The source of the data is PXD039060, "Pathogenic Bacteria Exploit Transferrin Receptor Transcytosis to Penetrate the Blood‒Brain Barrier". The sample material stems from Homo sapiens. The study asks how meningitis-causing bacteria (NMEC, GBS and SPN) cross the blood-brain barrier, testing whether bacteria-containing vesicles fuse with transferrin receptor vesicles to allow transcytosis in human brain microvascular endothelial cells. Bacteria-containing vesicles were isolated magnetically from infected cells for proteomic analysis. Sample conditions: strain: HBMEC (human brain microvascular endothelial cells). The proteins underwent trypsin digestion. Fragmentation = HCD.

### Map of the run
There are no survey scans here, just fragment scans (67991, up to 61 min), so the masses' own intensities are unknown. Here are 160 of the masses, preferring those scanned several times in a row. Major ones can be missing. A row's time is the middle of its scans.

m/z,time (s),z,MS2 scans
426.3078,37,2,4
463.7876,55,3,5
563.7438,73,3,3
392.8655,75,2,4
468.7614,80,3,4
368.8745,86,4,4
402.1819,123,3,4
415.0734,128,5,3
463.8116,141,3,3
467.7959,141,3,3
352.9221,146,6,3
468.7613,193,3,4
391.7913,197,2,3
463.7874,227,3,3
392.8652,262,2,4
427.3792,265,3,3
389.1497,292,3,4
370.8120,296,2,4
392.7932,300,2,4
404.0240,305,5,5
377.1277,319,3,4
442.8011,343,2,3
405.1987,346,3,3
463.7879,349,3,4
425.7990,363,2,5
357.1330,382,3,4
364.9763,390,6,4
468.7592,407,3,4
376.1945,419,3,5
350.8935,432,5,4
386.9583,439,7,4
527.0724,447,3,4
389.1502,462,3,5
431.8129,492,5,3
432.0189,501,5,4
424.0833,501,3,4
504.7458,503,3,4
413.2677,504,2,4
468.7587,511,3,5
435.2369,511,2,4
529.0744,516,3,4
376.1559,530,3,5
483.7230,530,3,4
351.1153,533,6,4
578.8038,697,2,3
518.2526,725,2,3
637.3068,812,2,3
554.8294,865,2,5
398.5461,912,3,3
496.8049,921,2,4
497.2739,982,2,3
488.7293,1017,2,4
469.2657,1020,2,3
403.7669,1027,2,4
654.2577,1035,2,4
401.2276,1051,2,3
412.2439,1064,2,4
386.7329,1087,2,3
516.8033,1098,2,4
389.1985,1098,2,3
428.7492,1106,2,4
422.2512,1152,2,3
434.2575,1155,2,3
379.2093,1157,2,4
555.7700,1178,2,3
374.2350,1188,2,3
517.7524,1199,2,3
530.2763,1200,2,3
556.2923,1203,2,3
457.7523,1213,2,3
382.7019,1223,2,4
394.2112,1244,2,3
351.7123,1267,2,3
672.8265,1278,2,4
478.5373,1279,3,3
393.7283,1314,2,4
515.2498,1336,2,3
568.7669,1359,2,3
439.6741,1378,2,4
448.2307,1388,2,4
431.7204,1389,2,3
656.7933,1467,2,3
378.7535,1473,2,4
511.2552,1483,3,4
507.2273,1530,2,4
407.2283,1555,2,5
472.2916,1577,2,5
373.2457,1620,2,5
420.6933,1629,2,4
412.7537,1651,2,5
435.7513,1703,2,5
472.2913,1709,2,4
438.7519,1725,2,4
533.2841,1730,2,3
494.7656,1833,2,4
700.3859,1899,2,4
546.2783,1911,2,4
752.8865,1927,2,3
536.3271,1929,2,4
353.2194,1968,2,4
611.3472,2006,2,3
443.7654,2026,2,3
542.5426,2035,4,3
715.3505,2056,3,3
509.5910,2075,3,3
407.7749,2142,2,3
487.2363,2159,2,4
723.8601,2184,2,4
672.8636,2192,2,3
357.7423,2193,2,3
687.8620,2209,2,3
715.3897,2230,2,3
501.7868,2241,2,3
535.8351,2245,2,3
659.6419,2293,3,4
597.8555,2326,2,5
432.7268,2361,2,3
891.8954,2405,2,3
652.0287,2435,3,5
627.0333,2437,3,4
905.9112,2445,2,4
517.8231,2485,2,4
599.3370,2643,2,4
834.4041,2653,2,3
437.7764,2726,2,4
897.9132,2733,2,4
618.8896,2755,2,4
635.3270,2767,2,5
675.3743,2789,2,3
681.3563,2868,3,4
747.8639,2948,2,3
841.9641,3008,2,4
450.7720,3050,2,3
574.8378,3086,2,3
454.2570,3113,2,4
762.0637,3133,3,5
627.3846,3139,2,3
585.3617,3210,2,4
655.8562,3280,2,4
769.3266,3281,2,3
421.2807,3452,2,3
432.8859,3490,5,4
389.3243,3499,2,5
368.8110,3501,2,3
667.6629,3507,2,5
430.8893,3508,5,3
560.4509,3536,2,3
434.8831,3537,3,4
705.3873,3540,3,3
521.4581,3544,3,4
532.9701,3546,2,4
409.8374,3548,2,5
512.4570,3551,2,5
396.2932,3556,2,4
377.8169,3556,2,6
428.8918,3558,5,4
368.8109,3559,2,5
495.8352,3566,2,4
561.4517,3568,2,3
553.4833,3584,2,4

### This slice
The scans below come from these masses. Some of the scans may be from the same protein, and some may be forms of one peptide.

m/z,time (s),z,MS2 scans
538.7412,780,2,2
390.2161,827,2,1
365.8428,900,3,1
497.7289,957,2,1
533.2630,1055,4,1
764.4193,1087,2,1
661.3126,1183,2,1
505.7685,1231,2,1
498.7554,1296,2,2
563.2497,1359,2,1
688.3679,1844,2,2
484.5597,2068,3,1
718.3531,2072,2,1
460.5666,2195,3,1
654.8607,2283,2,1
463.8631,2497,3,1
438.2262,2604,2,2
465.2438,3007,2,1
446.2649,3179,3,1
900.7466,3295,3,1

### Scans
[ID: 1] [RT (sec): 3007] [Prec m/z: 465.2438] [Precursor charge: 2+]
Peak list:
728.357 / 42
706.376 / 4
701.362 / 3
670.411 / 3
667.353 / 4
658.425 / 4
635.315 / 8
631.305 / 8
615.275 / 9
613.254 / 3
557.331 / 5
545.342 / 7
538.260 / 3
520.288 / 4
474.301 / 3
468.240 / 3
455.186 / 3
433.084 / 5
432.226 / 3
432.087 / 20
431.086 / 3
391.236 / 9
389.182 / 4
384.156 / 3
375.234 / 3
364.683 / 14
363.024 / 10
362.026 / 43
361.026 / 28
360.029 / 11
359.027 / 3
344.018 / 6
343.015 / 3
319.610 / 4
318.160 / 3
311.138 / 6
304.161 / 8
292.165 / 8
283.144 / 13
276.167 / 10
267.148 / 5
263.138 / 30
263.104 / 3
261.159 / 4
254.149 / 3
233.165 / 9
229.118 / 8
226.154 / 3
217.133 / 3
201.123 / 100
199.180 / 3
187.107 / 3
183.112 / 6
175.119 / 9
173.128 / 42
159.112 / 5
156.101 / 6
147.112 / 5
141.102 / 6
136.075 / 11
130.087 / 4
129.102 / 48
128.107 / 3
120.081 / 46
Identified fragments: no assignments
Sequences that fit: unknown

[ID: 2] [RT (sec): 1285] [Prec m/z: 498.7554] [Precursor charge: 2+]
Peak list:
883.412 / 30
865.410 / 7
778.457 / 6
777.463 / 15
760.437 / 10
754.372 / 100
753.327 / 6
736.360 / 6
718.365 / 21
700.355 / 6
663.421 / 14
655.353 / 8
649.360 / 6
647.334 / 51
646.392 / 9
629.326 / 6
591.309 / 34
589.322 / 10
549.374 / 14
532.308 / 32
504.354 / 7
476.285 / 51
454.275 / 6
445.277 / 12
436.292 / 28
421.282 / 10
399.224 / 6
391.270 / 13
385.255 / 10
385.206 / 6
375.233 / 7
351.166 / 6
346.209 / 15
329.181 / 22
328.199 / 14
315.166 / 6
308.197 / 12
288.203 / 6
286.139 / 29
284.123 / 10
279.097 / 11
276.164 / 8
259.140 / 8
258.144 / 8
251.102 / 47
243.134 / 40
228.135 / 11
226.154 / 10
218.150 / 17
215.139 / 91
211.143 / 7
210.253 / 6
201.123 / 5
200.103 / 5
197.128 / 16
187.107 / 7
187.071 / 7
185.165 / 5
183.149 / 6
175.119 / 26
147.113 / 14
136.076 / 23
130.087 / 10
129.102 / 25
Identified fragments: 175.119 -> y1 +R, 276.164 -> y2 +T, 375.233 -> y3 +V, 476.285 -> y4 +T, 591.309 -> y5 +D, 754.372 -> y6 +Y, 883.412 -> y7 +E, 243.134 -> b2 +LE, 259.140 -> y2-NH3, 736.360 -> y6-H2O, 865.410 -> y7-H2O, 215.139 -> a2, 136.076 -> Imm-Y
Sequences that fit:
* LEYDTVTR	high
Protein: Adipocyte plasma membrane-associated protein (APMAP, Q9HDC9)

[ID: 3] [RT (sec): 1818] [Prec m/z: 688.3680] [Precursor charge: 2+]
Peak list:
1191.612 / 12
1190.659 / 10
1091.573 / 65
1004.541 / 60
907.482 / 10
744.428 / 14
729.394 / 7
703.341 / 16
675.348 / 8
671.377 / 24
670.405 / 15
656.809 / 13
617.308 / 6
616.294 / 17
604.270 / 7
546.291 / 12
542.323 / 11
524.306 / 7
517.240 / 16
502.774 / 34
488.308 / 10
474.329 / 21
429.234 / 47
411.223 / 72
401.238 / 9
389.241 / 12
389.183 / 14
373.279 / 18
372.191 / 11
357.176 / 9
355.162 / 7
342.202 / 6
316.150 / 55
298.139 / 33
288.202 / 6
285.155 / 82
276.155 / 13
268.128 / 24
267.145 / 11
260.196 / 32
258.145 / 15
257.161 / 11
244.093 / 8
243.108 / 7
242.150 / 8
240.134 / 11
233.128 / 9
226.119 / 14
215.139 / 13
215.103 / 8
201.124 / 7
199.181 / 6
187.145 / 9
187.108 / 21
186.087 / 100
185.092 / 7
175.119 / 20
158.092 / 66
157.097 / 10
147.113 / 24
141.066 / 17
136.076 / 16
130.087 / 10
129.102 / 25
Identified fragments: 147.113 -> y1 +K, 276.155 -> y2 +E, 389.241 -> y3 +I, 488.308 -> y4 +V, 744.428 -> y6 +QQ, 907.482 -> y7 +Y, 1004.541 -> y8 +P, 502.774 -> y8(2+), 1091.573 -> y9 +S, 546.291 -> y9(2+), 186.087 -> b2 +NA, 285.155 -> b3 +V, 372.191 -> b4 +S, 129.102 -> y1-H2O, 130.087 -> y1-NH3, 258.145 -> y2-H2O, 267.145 -> b3-H2O, 268.128 -> b3-NH3, 355.162 -> b4-NH3, 158.092 -> a2, 257.161 -> a3, 157.097 -> int(SP-CO), 185.092 -> int(SP), 187.108 -> int(VS), 342.202 -> int(VIE), 389.183 -> int(PYQ), 517.240 -> int(PYQQ), 729.394 -> int(PYQQVI), 136.076 -> Imm-Y
Sequences that fit:
* NAVSPYQQVIEK	high
Protein: Eukaryotic translation initiation factor 3 subunit E (EIF3E, P60228)

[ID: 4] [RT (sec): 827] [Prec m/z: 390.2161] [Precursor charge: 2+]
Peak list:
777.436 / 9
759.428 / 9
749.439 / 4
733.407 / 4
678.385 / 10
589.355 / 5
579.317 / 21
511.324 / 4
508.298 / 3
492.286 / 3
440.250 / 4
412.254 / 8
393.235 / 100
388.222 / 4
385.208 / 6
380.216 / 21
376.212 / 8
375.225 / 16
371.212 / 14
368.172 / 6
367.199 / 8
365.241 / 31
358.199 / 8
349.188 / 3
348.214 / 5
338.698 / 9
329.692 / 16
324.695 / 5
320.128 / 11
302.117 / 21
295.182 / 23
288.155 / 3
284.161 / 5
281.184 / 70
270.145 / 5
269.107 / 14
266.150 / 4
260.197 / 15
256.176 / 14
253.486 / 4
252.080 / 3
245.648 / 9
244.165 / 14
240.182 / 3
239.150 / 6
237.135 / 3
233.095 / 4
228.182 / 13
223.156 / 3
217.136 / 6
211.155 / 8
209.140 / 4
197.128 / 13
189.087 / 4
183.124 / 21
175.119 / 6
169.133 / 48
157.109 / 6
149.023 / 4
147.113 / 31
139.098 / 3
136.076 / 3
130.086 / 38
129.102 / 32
Identified fragments: 147.113 -> y1 +K, 244.165 -> y2 +P, 412.254 -> y4 +PA, 511.324 -> y5 +V, 324.695 -> y6(2+) +H, 269.107 -> b2 +MH, 368.172 -> b3 +V, 129.102 -> y1-H2O, 130.086 -> y1-NH3
Sequences that fit:
* MHVPAPK	fairly high
Protein: Ribosome biogenesis protein BOP1 (BOP1, Q14137)
Probable second peptide in the scan: RVHPVSTMIK, 3+, precursor 389.89. Ions: 256.176 -> b2, 260.197 -> y2, 393.235 -> b3, 492.286 -> y4, 579.317 -> y5, 589.355 -> b5, 678.385 -> y6, 777.436 -> b7

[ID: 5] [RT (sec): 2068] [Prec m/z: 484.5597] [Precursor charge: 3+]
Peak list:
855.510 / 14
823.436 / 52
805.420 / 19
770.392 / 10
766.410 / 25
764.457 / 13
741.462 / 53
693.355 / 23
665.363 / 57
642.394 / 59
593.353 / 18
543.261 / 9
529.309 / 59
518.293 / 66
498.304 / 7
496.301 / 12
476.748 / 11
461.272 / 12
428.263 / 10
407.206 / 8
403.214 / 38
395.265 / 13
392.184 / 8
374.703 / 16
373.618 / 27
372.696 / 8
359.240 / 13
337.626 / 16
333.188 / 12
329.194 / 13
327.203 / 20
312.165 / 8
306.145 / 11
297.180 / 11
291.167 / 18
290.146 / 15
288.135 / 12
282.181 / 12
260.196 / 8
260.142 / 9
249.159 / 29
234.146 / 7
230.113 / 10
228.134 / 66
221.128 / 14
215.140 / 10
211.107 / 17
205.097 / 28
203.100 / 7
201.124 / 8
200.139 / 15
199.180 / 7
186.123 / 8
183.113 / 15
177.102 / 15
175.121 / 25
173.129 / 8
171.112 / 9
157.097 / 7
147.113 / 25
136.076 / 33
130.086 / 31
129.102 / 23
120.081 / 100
Identified fragments: 175.121 -> y1 +R, 359.240 -> y3 +AL, 496.301 -> y4 +H, 593.353 -> y5 +P, 297.180 -> y5(2+), 228.134 -> b2 +NL, 211.107 -> b2-NH3, 200.139 -> a2, 136.076 -> Imm-Y
Sequences that fit:
* NLYSDDIPHALR with a calcium ion in place of two protons (+37.947 Da) (unlocalised)	low
Protein: Eukaryotic translation initiation factor 3 subunit E (EIF3E, P60228), if the peptide is right

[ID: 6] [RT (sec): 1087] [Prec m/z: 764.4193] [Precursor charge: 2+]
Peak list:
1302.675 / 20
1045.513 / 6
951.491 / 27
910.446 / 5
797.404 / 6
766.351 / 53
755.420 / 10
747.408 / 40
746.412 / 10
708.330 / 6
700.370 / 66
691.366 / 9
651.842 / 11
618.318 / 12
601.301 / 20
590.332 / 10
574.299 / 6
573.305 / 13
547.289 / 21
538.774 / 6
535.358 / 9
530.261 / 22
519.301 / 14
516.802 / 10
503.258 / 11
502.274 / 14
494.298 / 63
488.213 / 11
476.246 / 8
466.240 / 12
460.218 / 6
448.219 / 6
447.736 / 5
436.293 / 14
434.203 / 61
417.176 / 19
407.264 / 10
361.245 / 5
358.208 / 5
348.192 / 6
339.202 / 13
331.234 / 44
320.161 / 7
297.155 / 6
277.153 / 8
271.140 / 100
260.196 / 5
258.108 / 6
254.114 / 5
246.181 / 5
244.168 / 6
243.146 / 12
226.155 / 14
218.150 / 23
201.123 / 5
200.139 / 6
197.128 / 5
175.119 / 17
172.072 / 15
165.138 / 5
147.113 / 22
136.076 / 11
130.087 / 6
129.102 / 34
Identified fragments: 147.113 -> y1 +K, 260.196 -> y2 +I, 361.245 -> y3 +T, 1302.675 -> y11, 651.842 -> y11(2+), 700.370 -> y12(2+) +P, 226.155 -> b2 +KP, 910.446 -> b8, 691.366 -> b12(2+), 129.102 -> y1-H2O, 130.087 -> y1-NH3, 755.420 -> parent-H2O(2+)
Sequences that fit:
* KPPTDEELKETIK	high
Protein: Protein DEK (DEK, P35659)

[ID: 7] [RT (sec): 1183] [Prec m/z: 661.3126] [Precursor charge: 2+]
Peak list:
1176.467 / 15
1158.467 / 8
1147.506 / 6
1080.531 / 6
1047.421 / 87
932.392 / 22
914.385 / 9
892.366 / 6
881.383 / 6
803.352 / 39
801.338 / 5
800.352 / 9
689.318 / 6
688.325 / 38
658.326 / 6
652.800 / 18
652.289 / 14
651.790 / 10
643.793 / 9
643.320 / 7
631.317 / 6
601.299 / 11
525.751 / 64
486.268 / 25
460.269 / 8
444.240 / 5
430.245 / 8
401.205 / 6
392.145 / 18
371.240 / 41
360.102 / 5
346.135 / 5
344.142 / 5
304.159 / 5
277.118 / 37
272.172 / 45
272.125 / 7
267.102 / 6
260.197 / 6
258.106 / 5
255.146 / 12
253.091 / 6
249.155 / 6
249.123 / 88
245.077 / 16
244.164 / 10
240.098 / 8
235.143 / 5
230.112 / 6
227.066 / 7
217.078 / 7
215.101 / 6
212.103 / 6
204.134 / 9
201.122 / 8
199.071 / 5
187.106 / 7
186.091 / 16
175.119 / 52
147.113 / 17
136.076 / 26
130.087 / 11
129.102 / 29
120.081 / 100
Identified fragments: no assignments
Sequences that fit: unassigned

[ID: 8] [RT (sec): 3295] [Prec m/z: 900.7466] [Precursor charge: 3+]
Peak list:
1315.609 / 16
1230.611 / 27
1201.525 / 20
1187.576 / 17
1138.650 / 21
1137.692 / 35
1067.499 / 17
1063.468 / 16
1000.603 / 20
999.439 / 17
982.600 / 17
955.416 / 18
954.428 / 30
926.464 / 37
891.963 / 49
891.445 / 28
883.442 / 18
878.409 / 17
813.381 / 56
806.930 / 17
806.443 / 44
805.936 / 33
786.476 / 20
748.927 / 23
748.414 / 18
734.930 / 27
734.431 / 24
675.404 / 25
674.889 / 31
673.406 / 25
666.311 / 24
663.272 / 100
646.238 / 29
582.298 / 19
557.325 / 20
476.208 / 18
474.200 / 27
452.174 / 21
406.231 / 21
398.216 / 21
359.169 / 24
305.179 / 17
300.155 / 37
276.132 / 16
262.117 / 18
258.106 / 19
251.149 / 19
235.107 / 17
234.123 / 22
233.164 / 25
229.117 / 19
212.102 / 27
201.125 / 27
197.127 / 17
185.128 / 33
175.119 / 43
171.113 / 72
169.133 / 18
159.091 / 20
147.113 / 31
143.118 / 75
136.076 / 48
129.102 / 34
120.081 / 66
Identified fragments: 147.113 -> y1 +K, 305.179 -> y3 +SA, 406.231 -> y4 +T, 666.311 -> y6 +ME, 813.381 -> y7 +F, 926.464 -> y8 +L, 1063.468 -> y19(2+), 171.113 -> b2 +AV, 300.155 -> b3 +E, 129.102 -> y1-H2O, 201.125 -> y2-NH3, 954.428 -> y17-H2O(2+), 143.118 -> a2, 120.081 -> Imm-F, 136.076 -> Imm-Y
Sequences that fit:
* AVEFQEAQAYADDNSLLFMETSAK with a sodium ion in place of a proton (+21.982 Da) (unlocalised)	low
Protein: Ras-related protein Rab-5C (RAB5C, P51148), if the peptide is right

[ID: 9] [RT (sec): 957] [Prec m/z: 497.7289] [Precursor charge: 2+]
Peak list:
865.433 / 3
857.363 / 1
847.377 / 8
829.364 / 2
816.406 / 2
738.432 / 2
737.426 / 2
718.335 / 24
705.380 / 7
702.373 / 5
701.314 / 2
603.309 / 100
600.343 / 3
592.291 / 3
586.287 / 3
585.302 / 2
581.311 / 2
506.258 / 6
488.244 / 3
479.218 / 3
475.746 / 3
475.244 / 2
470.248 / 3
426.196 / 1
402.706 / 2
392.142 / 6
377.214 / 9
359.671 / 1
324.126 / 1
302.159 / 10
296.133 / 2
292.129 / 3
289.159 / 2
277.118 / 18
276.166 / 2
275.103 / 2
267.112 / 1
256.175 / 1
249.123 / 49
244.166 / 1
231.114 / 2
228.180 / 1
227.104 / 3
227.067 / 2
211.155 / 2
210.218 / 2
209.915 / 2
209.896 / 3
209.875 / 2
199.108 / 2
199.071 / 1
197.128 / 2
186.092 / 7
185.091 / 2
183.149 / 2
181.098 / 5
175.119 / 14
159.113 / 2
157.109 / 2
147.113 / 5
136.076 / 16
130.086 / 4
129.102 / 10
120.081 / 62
Identified fragments: 175.119 -> y1 +R, 276.166 -> y2 +T, 377.214 -> y3 +T, 506.258 -> y4 +E, 603.309 -> y5 +P, 302.159 -> y5(2+), 718.335 -> y6 +D, 359.671 -> y6(2+), 847.377 -> y7 +E, 277.118 -> b2 +FE, 392.142 -> b3 +D, 157.109 -> y1-H2O, 488.244 -> y4-H2O, 585.302 -> y5-H2O, 586.287 -> y5-NH3, 701.314 -> y6-NH3, 829.364 -> y7-H2O, 249.123 -> a2, 199.108 -> int(PE-CO), 227.104 -> int(PE), 120.081 -> Imm-F
Sequences that fit:
* FEDPETTR	high
Protein: Eukaryotic translation initiation factor 3 subunit E (EIF3E, P60228)

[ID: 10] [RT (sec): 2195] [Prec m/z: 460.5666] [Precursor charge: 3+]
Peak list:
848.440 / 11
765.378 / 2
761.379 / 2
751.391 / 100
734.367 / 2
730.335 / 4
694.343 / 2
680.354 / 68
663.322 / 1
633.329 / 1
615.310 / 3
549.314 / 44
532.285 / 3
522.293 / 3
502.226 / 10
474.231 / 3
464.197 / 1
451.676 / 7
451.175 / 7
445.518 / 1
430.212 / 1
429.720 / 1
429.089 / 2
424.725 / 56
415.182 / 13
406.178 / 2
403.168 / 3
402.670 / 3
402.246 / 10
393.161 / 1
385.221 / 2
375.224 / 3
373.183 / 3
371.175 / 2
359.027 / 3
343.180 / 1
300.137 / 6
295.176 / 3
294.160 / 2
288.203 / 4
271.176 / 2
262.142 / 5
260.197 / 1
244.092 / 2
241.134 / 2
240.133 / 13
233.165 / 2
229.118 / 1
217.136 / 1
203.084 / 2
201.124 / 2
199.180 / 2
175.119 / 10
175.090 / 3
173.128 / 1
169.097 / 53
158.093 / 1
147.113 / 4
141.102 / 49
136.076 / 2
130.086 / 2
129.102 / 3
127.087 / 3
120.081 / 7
Identified fragments: 147.113 -> y1 +K, 262.142 -> y2 +D, 375.224 -> y3 +L, 522.293 -> y4 +F, 765.378 -> y6 +DQ, 373.183 -> b3 +TRD, 502.226 -> b4 +E, 615.310 -> b5 +L, 730.335 -> b6 +D, 129.102 -> y1-H2O, 130.086 -> y1-NH3, 633.329 -> y5-NH3, 474.231 -> a4, 120.081 -> Imm-F
Sequences that fit:
* TRDELDQFLDK	fairly high
Protein: Ribosome biogenesis protein BOP1 (BOP1, Q14137)
Probable second peptide in the scan: APAMFNIR, 2+, precursor 460.25. Ions: 169.097 -> b2, 175.119 -> y1, 240.133 -> b3, 288.203 -> y2, 371.175 -> b4, 402.246 -> y3, 549.314 -> y4, 680.354 -> y5, 751.391 -> y6, 848.440 -> y7

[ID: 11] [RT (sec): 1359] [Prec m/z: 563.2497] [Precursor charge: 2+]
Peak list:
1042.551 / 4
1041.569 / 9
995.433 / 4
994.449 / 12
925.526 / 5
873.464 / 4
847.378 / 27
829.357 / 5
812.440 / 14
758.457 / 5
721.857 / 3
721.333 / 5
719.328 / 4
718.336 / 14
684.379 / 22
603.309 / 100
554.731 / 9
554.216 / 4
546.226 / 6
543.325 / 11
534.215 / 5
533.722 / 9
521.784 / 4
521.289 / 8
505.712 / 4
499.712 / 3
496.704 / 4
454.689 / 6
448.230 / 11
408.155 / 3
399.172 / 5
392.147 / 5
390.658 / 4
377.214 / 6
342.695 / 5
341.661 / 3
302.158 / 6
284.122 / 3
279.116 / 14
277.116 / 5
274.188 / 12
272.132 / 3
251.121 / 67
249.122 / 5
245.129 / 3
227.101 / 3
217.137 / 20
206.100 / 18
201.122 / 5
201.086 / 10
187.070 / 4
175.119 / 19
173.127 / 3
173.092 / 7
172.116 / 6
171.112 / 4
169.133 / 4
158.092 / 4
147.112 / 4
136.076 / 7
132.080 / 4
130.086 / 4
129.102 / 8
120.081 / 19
Against scan 9, this peptide measures about 131.04 Da heavier. Shared peaks include scan 9's y1, y3, y5, y5(2+), y6 and y7. Moved by the same mass: scan 9's b2 to 408.155 (b3 here).
Identified fragments: 175.119 -> y1 +R, 377.214 -> y3 +TT, 603.309 -> y5 +PE, 302.158 -> y5(2+), 718.336 -> y6 +D, 847.378 -> y7 +E, 994.449 -> y8 +F, 279.116 -> b2 +MF, 408.155 -> b3 +E, 158.092 -> y1-NH3, 251.121 -> a2, 554.731 -> parent-NH3(2+), 227.101 -> int(PE), 249.122 -> int(FE-CO), 277.116 -> int(FE), 392.147 -> int(FED), 120.081 -> Imm-F
Sequences that fit:
* MFEDPETTR	high
Protein: Eukaryotic translation initiation factor 3 subunit E (EIF3E, P60228)

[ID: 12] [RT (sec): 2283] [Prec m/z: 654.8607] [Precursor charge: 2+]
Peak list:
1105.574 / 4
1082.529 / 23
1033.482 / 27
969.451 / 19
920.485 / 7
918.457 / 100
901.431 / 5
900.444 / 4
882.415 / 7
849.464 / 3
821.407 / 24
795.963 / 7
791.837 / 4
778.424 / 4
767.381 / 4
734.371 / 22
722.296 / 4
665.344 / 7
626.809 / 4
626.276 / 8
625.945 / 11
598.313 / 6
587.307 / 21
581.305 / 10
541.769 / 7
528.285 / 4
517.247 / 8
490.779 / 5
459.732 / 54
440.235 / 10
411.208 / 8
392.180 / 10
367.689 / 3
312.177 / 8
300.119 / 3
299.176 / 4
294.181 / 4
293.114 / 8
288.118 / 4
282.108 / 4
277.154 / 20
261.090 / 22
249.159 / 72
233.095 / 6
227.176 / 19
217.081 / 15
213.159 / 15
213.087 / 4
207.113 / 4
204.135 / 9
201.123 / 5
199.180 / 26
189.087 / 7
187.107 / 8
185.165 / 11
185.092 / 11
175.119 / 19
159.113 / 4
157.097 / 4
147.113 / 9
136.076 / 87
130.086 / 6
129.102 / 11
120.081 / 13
Identified fragments: 147.113 -> y1 +K, 204.135 -> y2 +G, 882.415 -> y8, 969.451 -> y9 +S, 1082.529 -> y10 +L, 541.769 -> y10(2+), 598.313 -> y11(2+) +L, 227.176 -> b2 +LL, 665.344 -> b6, 1105.574 -> b10, 129.102 -> y1-H2O, 130.086 -> y1-NH3, 187.107 -> y2-NH3, 199.180 -> a2
Sequences that fit:
* LLLSSETPIEGK with a sodium ion in place of a proton (+21.982 Da); the site is not settled	fairly high
Protein: Adipocyte plasma membrane-associated protein (APMAP, Q9HDC9)

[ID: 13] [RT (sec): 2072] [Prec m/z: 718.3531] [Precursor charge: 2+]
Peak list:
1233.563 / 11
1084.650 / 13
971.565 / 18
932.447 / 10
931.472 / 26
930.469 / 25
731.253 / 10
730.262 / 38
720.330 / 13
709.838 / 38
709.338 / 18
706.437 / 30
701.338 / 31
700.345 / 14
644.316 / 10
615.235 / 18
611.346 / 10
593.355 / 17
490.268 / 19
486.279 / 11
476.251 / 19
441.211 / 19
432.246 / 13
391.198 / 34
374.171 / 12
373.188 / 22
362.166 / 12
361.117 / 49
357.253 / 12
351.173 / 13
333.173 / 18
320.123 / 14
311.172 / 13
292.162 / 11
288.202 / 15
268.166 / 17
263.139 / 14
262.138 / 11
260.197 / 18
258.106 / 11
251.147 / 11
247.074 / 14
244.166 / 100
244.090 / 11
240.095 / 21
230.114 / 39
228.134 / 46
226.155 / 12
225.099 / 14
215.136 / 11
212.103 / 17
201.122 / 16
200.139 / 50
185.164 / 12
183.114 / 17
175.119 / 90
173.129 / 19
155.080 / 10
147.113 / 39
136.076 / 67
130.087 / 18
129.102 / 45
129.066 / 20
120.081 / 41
Identified fragments: 175.119 -> y1 +R, 288.202 -> y2 +L, 593.355 -> y5 +PHA, 706.437 -> y6 +I, 228.134 -> b2 +NL, 391.198 -> b3 +Y, 615.235 -> b5 +SD(+21.98), 730.262 -> b6 +D, 373.188 -> b3-H2O, 374.171 -> b3-NH3, 200.139 -> a2, 709.338 -> parent-H2O(2+), 709.838 -> parent-NH3(2+), 136.076 -> Imm-Y
Sequences that fit:
* NLYSDDIPHALR with a sodium ion in place of a proton (+21.982 Da) (unlocalised)	fairly high
Protein: Eukaryotic translation initiation factor 3 subunit E (EIF3E, P60228)

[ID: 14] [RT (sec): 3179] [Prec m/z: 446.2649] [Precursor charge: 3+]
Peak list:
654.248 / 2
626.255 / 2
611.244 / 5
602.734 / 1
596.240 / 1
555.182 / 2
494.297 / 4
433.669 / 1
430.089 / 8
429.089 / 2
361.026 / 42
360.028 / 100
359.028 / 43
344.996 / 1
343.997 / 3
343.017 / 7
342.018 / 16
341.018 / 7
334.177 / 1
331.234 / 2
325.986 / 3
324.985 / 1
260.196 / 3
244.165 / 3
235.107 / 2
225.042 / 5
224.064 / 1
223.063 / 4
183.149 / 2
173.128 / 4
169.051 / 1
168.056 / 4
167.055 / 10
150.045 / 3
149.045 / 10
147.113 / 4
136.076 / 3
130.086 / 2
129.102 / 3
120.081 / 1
Identified fragments: no assignments
Sequences that fit: none found

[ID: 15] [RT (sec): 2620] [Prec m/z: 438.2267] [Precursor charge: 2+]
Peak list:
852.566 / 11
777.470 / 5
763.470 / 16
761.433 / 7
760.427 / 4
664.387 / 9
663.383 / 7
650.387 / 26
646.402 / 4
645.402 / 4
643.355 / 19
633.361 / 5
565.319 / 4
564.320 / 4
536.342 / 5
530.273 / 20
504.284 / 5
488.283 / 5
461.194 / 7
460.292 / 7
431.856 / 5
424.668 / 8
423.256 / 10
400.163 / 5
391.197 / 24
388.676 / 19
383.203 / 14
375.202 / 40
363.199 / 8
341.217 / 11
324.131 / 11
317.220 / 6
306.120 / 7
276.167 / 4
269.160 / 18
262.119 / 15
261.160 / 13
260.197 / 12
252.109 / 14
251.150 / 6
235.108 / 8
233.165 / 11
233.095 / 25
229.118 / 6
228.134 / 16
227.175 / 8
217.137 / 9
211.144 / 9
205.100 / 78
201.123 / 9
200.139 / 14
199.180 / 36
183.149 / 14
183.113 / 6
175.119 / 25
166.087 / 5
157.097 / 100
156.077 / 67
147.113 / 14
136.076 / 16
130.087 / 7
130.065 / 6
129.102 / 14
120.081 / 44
Identified fragments: 156.077 -> y1 +H, 269.160 -> y2 +I, 383.203 -> y3 +N, 530.273 -> y4 +F, 643.355 -> y5 +L, 233.095 -> b2 +TM, 251.150 -> y2-H2O, 205.100 -> a2, 375.202 -> int(LFN), 488.283 -> int(LFNI), 120.081 -> Imm-F
Sequences that fit:
* TMLFNIH	high
Protein: Glycerol kinase (GK, P32189) (or a close relative)

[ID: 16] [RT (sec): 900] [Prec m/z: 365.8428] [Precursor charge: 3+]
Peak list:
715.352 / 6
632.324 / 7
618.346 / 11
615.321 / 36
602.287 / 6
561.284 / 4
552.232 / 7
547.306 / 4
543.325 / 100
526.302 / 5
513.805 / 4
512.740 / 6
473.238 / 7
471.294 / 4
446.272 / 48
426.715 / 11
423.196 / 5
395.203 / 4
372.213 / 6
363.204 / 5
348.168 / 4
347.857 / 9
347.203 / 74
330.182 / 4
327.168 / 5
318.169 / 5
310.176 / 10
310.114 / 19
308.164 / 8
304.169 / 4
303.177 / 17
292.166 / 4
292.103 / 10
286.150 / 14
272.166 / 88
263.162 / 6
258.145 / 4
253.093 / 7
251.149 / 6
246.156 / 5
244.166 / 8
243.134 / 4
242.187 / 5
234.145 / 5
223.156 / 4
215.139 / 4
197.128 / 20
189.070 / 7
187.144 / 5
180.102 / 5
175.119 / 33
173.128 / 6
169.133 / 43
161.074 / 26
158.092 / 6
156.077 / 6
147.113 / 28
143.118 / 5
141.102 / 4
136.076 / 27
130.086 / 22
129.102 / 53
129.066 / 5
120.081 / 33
Identified fragments: 147.113 -> y1 +K, 310.176 -> y2 +Y, 473.238 -> y3 +Y, 602.287 -> y4 +E, 426.715 -> y6(2+) +HI, 512.740 -> y8(2+) +GD, 129.066 -> b2 +AG, 129.102 -> y1-H2O, 130.086 -> y1-NH3, 292.166 -> y2-H2O, 136.076 -> Imm-Y
Sequences that fit:
* AGDHIEYYK	fairly high
Protein: Mitochondrial inner membrane protein OXA1L (OXA1L, Q15070)

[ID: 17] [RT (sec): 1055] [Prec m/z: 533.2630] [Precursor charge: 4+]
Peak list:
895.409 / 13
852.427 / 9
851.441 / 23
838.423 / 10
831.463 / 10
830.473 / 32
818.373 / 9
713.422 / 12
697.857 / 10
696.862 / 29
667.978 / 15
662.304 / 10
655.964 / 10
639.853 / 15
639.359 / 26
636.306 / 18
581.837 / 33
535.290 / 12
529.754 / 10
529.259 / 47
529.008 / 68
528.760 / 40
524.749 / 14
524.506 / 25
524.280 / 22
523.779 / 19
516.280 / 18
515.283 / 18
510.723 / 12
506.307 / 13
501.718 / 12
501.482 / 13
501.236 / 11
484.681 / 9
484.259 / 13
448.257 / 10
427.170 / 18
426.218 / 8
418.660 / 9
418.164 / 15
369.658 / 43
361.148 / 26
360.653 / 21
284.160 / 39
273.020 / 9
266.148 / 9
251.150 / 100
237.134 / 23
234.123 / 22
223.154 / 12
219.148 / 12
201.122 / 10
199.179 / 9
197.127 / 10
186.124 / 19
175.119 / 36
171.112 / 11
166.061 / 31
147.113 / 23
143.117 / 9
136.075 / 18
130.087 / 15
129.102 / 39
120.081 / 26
Identified fragments: no assignments
Sequences that fit: not identified

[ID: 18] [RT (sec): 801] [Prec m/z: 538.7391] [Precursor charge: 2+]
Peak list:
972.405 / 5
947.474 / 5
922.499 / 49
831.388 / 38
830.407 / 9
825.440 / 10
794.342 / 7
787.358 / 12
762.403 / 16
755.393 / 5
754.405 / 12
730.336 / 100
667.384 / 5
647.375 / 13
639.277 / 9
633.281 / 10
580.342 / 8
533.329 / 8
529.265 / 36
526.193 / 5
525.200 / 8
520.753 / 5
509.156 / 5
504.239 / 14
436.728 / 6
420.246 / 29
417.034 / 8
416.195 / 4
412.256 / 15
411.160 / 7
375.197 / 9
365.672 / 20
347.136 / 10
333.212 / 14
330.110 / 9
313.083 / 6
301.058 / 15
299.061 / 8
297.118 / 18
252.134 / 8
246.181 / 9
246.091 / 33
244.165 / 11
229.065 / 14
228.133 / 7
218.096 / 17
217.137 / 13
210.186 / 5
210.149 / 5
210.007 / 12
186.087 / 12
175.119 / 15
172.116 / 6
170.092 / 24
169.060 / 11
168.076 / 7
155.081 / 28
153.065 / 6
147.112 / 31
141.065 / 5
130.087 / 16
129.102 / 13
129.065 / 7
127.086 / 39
Identified fragments: 175.119 -> y1 +R, 375.197 -> y3 +AE, 504.239 -> y4 +E, 633.281 -> y5 +E, 730.336 -> y6 +P, 365.672 -> y6(2+), 831.388 -> y7 +T, 416.195 -> y7(2+), 246.091 -> b2 +NM, 347.136 -> b3 +T, 229.065 -> b2-NH3, 330.110 -> b3-NH3, 218.096 -> a2
Sequences that fit:
* NMTPEEAER	high
Protein: Eukaryotic translation initiation factor 3 subunit E (EIF3E, P60228)

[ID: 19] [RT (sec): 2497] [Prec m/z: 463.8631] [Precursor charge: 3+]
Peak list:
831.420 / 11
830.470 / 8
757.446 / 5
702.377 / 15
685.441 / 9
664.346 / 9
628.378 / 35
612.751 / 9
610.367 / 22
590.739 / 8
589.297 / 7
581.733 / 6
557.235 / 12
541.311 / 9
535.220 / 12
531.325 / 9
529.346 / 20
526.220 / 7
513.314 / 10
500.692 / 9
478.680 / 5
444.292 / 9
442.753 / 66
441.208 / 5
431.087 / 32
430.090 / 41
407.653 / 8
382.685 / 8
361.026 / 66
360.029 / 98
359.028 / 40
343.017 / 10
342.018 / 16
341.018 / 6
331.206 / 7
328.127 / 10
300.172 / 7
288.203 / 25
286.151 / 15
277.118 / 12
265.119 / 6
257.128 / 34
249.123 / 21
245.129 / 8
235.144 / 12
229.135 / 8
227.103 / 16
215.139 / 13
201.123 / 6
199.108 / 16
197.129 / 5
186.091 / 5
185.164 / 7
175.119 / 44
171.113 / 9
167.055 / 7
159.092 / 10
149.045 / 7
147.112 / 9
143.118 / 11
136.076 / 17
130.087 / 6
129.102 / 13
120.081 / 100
Identified fragments: 175.119 -> y1 +R, 407.653 -> y7(2+), 500.692 -> y8(2+) +W, 557.235 -> y9(2+) +I, 277.118 -> b2 +FE, 286.151 -> y2-H2O, 612.751 -> y10-H2O(2+), 249.123 -> a2, 120.081 -> Imm-F, 159.092 -> Imm-W
Sequences that fit:
* FEIWDTAGQER and a calcium ion in place of two protons (+37.947 Da), position not fixed by the fragments	low
Protein: Ras-related protein Rab-5C (RAB5C, P51148) (or a close relative), if the peptide is right

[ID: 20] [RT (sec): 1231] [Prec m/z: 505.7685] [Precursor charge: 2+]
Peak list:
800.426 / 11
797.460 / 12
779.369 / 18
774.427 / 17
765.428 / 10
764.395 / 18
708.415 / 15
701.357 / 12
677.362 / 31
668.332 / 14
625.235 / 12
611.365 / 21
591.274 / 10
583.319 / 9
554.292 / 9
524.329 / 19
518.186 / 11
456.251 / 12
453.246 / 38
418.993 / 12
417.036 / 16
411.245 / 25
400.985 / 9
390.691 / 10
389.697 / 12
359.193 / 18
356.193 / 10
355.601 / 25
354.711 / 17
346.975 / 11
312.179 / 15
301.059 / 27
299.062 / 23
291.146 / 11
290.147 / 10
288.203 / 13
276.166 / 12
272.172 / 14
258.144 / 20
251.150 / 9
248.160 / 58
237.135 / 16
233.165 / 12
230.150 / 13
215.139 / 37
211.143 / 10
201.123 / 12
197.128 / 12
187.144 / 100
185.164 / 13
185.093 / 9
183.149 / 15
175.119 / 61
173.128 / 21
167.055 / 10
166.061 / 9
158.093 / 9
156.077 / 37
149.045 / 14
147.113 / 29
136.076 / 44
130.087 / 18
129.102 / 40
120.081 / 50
Identified fragments: 156.077 -> y1 +H, 356.193 -> y3 +SL, 453.246 -> y4 +P, 554.292 -> y5 +T, 668.332 -> y6 +N, 215.139 -> b2 +TL, 251.150 -> y2-H2O, 779.369 -> y7-NH3, 389.697 -> y7-H2O(2+), 197.128 -> b2-H2O, 187.144 -> a2
Sequences that fit:
* TLQNTPSLH	high
Protein: Peroxisomal membrane protein PEX16 (PEX16, Q9Y5Y5)

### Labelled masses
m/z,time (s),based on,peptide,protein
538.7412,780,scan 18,NMTPEEAER,EIF3E
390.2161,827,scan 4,MHVPAPK,BOP1
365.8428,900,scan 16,AGDHIEYYK,OXA1L
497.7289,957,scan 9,FEDPETTR,EIF3E
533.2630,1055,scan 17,not assigned,-
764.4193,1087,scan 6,KPPTDEELKETIK,DEK
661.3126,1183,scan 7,not assigned,-
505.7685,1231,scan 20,TLQNTPSLH,PEX16
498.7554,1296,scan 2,LEYDTVTR,APMAP
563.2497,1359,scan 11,MFEDPETTR,EIF3E
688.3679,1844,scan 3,NAVSPYQQVIEK,EIF3E
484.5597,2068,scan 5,NLYSDDIPHALR + a calcium ion in place of two protons (+37.947 Da) (site open) (only a guess),"EIF3E, if the peptide is right"
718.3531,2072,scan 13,"NLYSDDIPHALR and a sodium ion in place of a proton (+21.982 Da), position not fixed by the fragments",EIF3E
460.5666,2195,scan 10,TRDELDQFLDK,BOP1
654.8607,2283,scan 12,LLLSSETPIEGK with a sodium ion in place of a proton (+21.982 Da) (unlocalised),APMAP
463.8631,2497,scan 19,FEIWDTAGQER with a calcium ion in place of two protons (+37.947 Da) (unlocalised) (only a guess),"RAB5C (or a close relative), if the peptide is right"
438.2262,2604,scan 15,TMLFNIH,GK (or a close relative)
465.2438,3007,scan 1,not assigned,-
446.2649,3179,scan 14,not assigned,-
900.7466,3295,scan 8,AVEFQEAQAYADDNSLLFMETSAK with a sodium ion in place of a proton (+21.982 Da) (unlocalised) (only a guess),"RAB5C, if the peptide is right"

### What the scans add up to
- Scans 2 and 12: 2 peptides of Adipocyte plasma membrane-associated protein (APMAP, Q9HDC9). These scans cover residues 184-195 and 240-247 of its 416 residues.
- Scans 3, 9, 11, 13 and 18: 5 peptides of Eukaryotic translation initiation factor 3 subunit E (EIF3E, P60228). These scans cover residues 60-71, 94-102, 361-369 and 396-407 of its 445 residues. Scan 5 may belong here too.
- Scans 4 and 10: 2 peptides of Ribosome biogenesis protein BOP1 (BOP1, Q14137). These scans cover residues 165-175 and 298-304 of its 746 residues.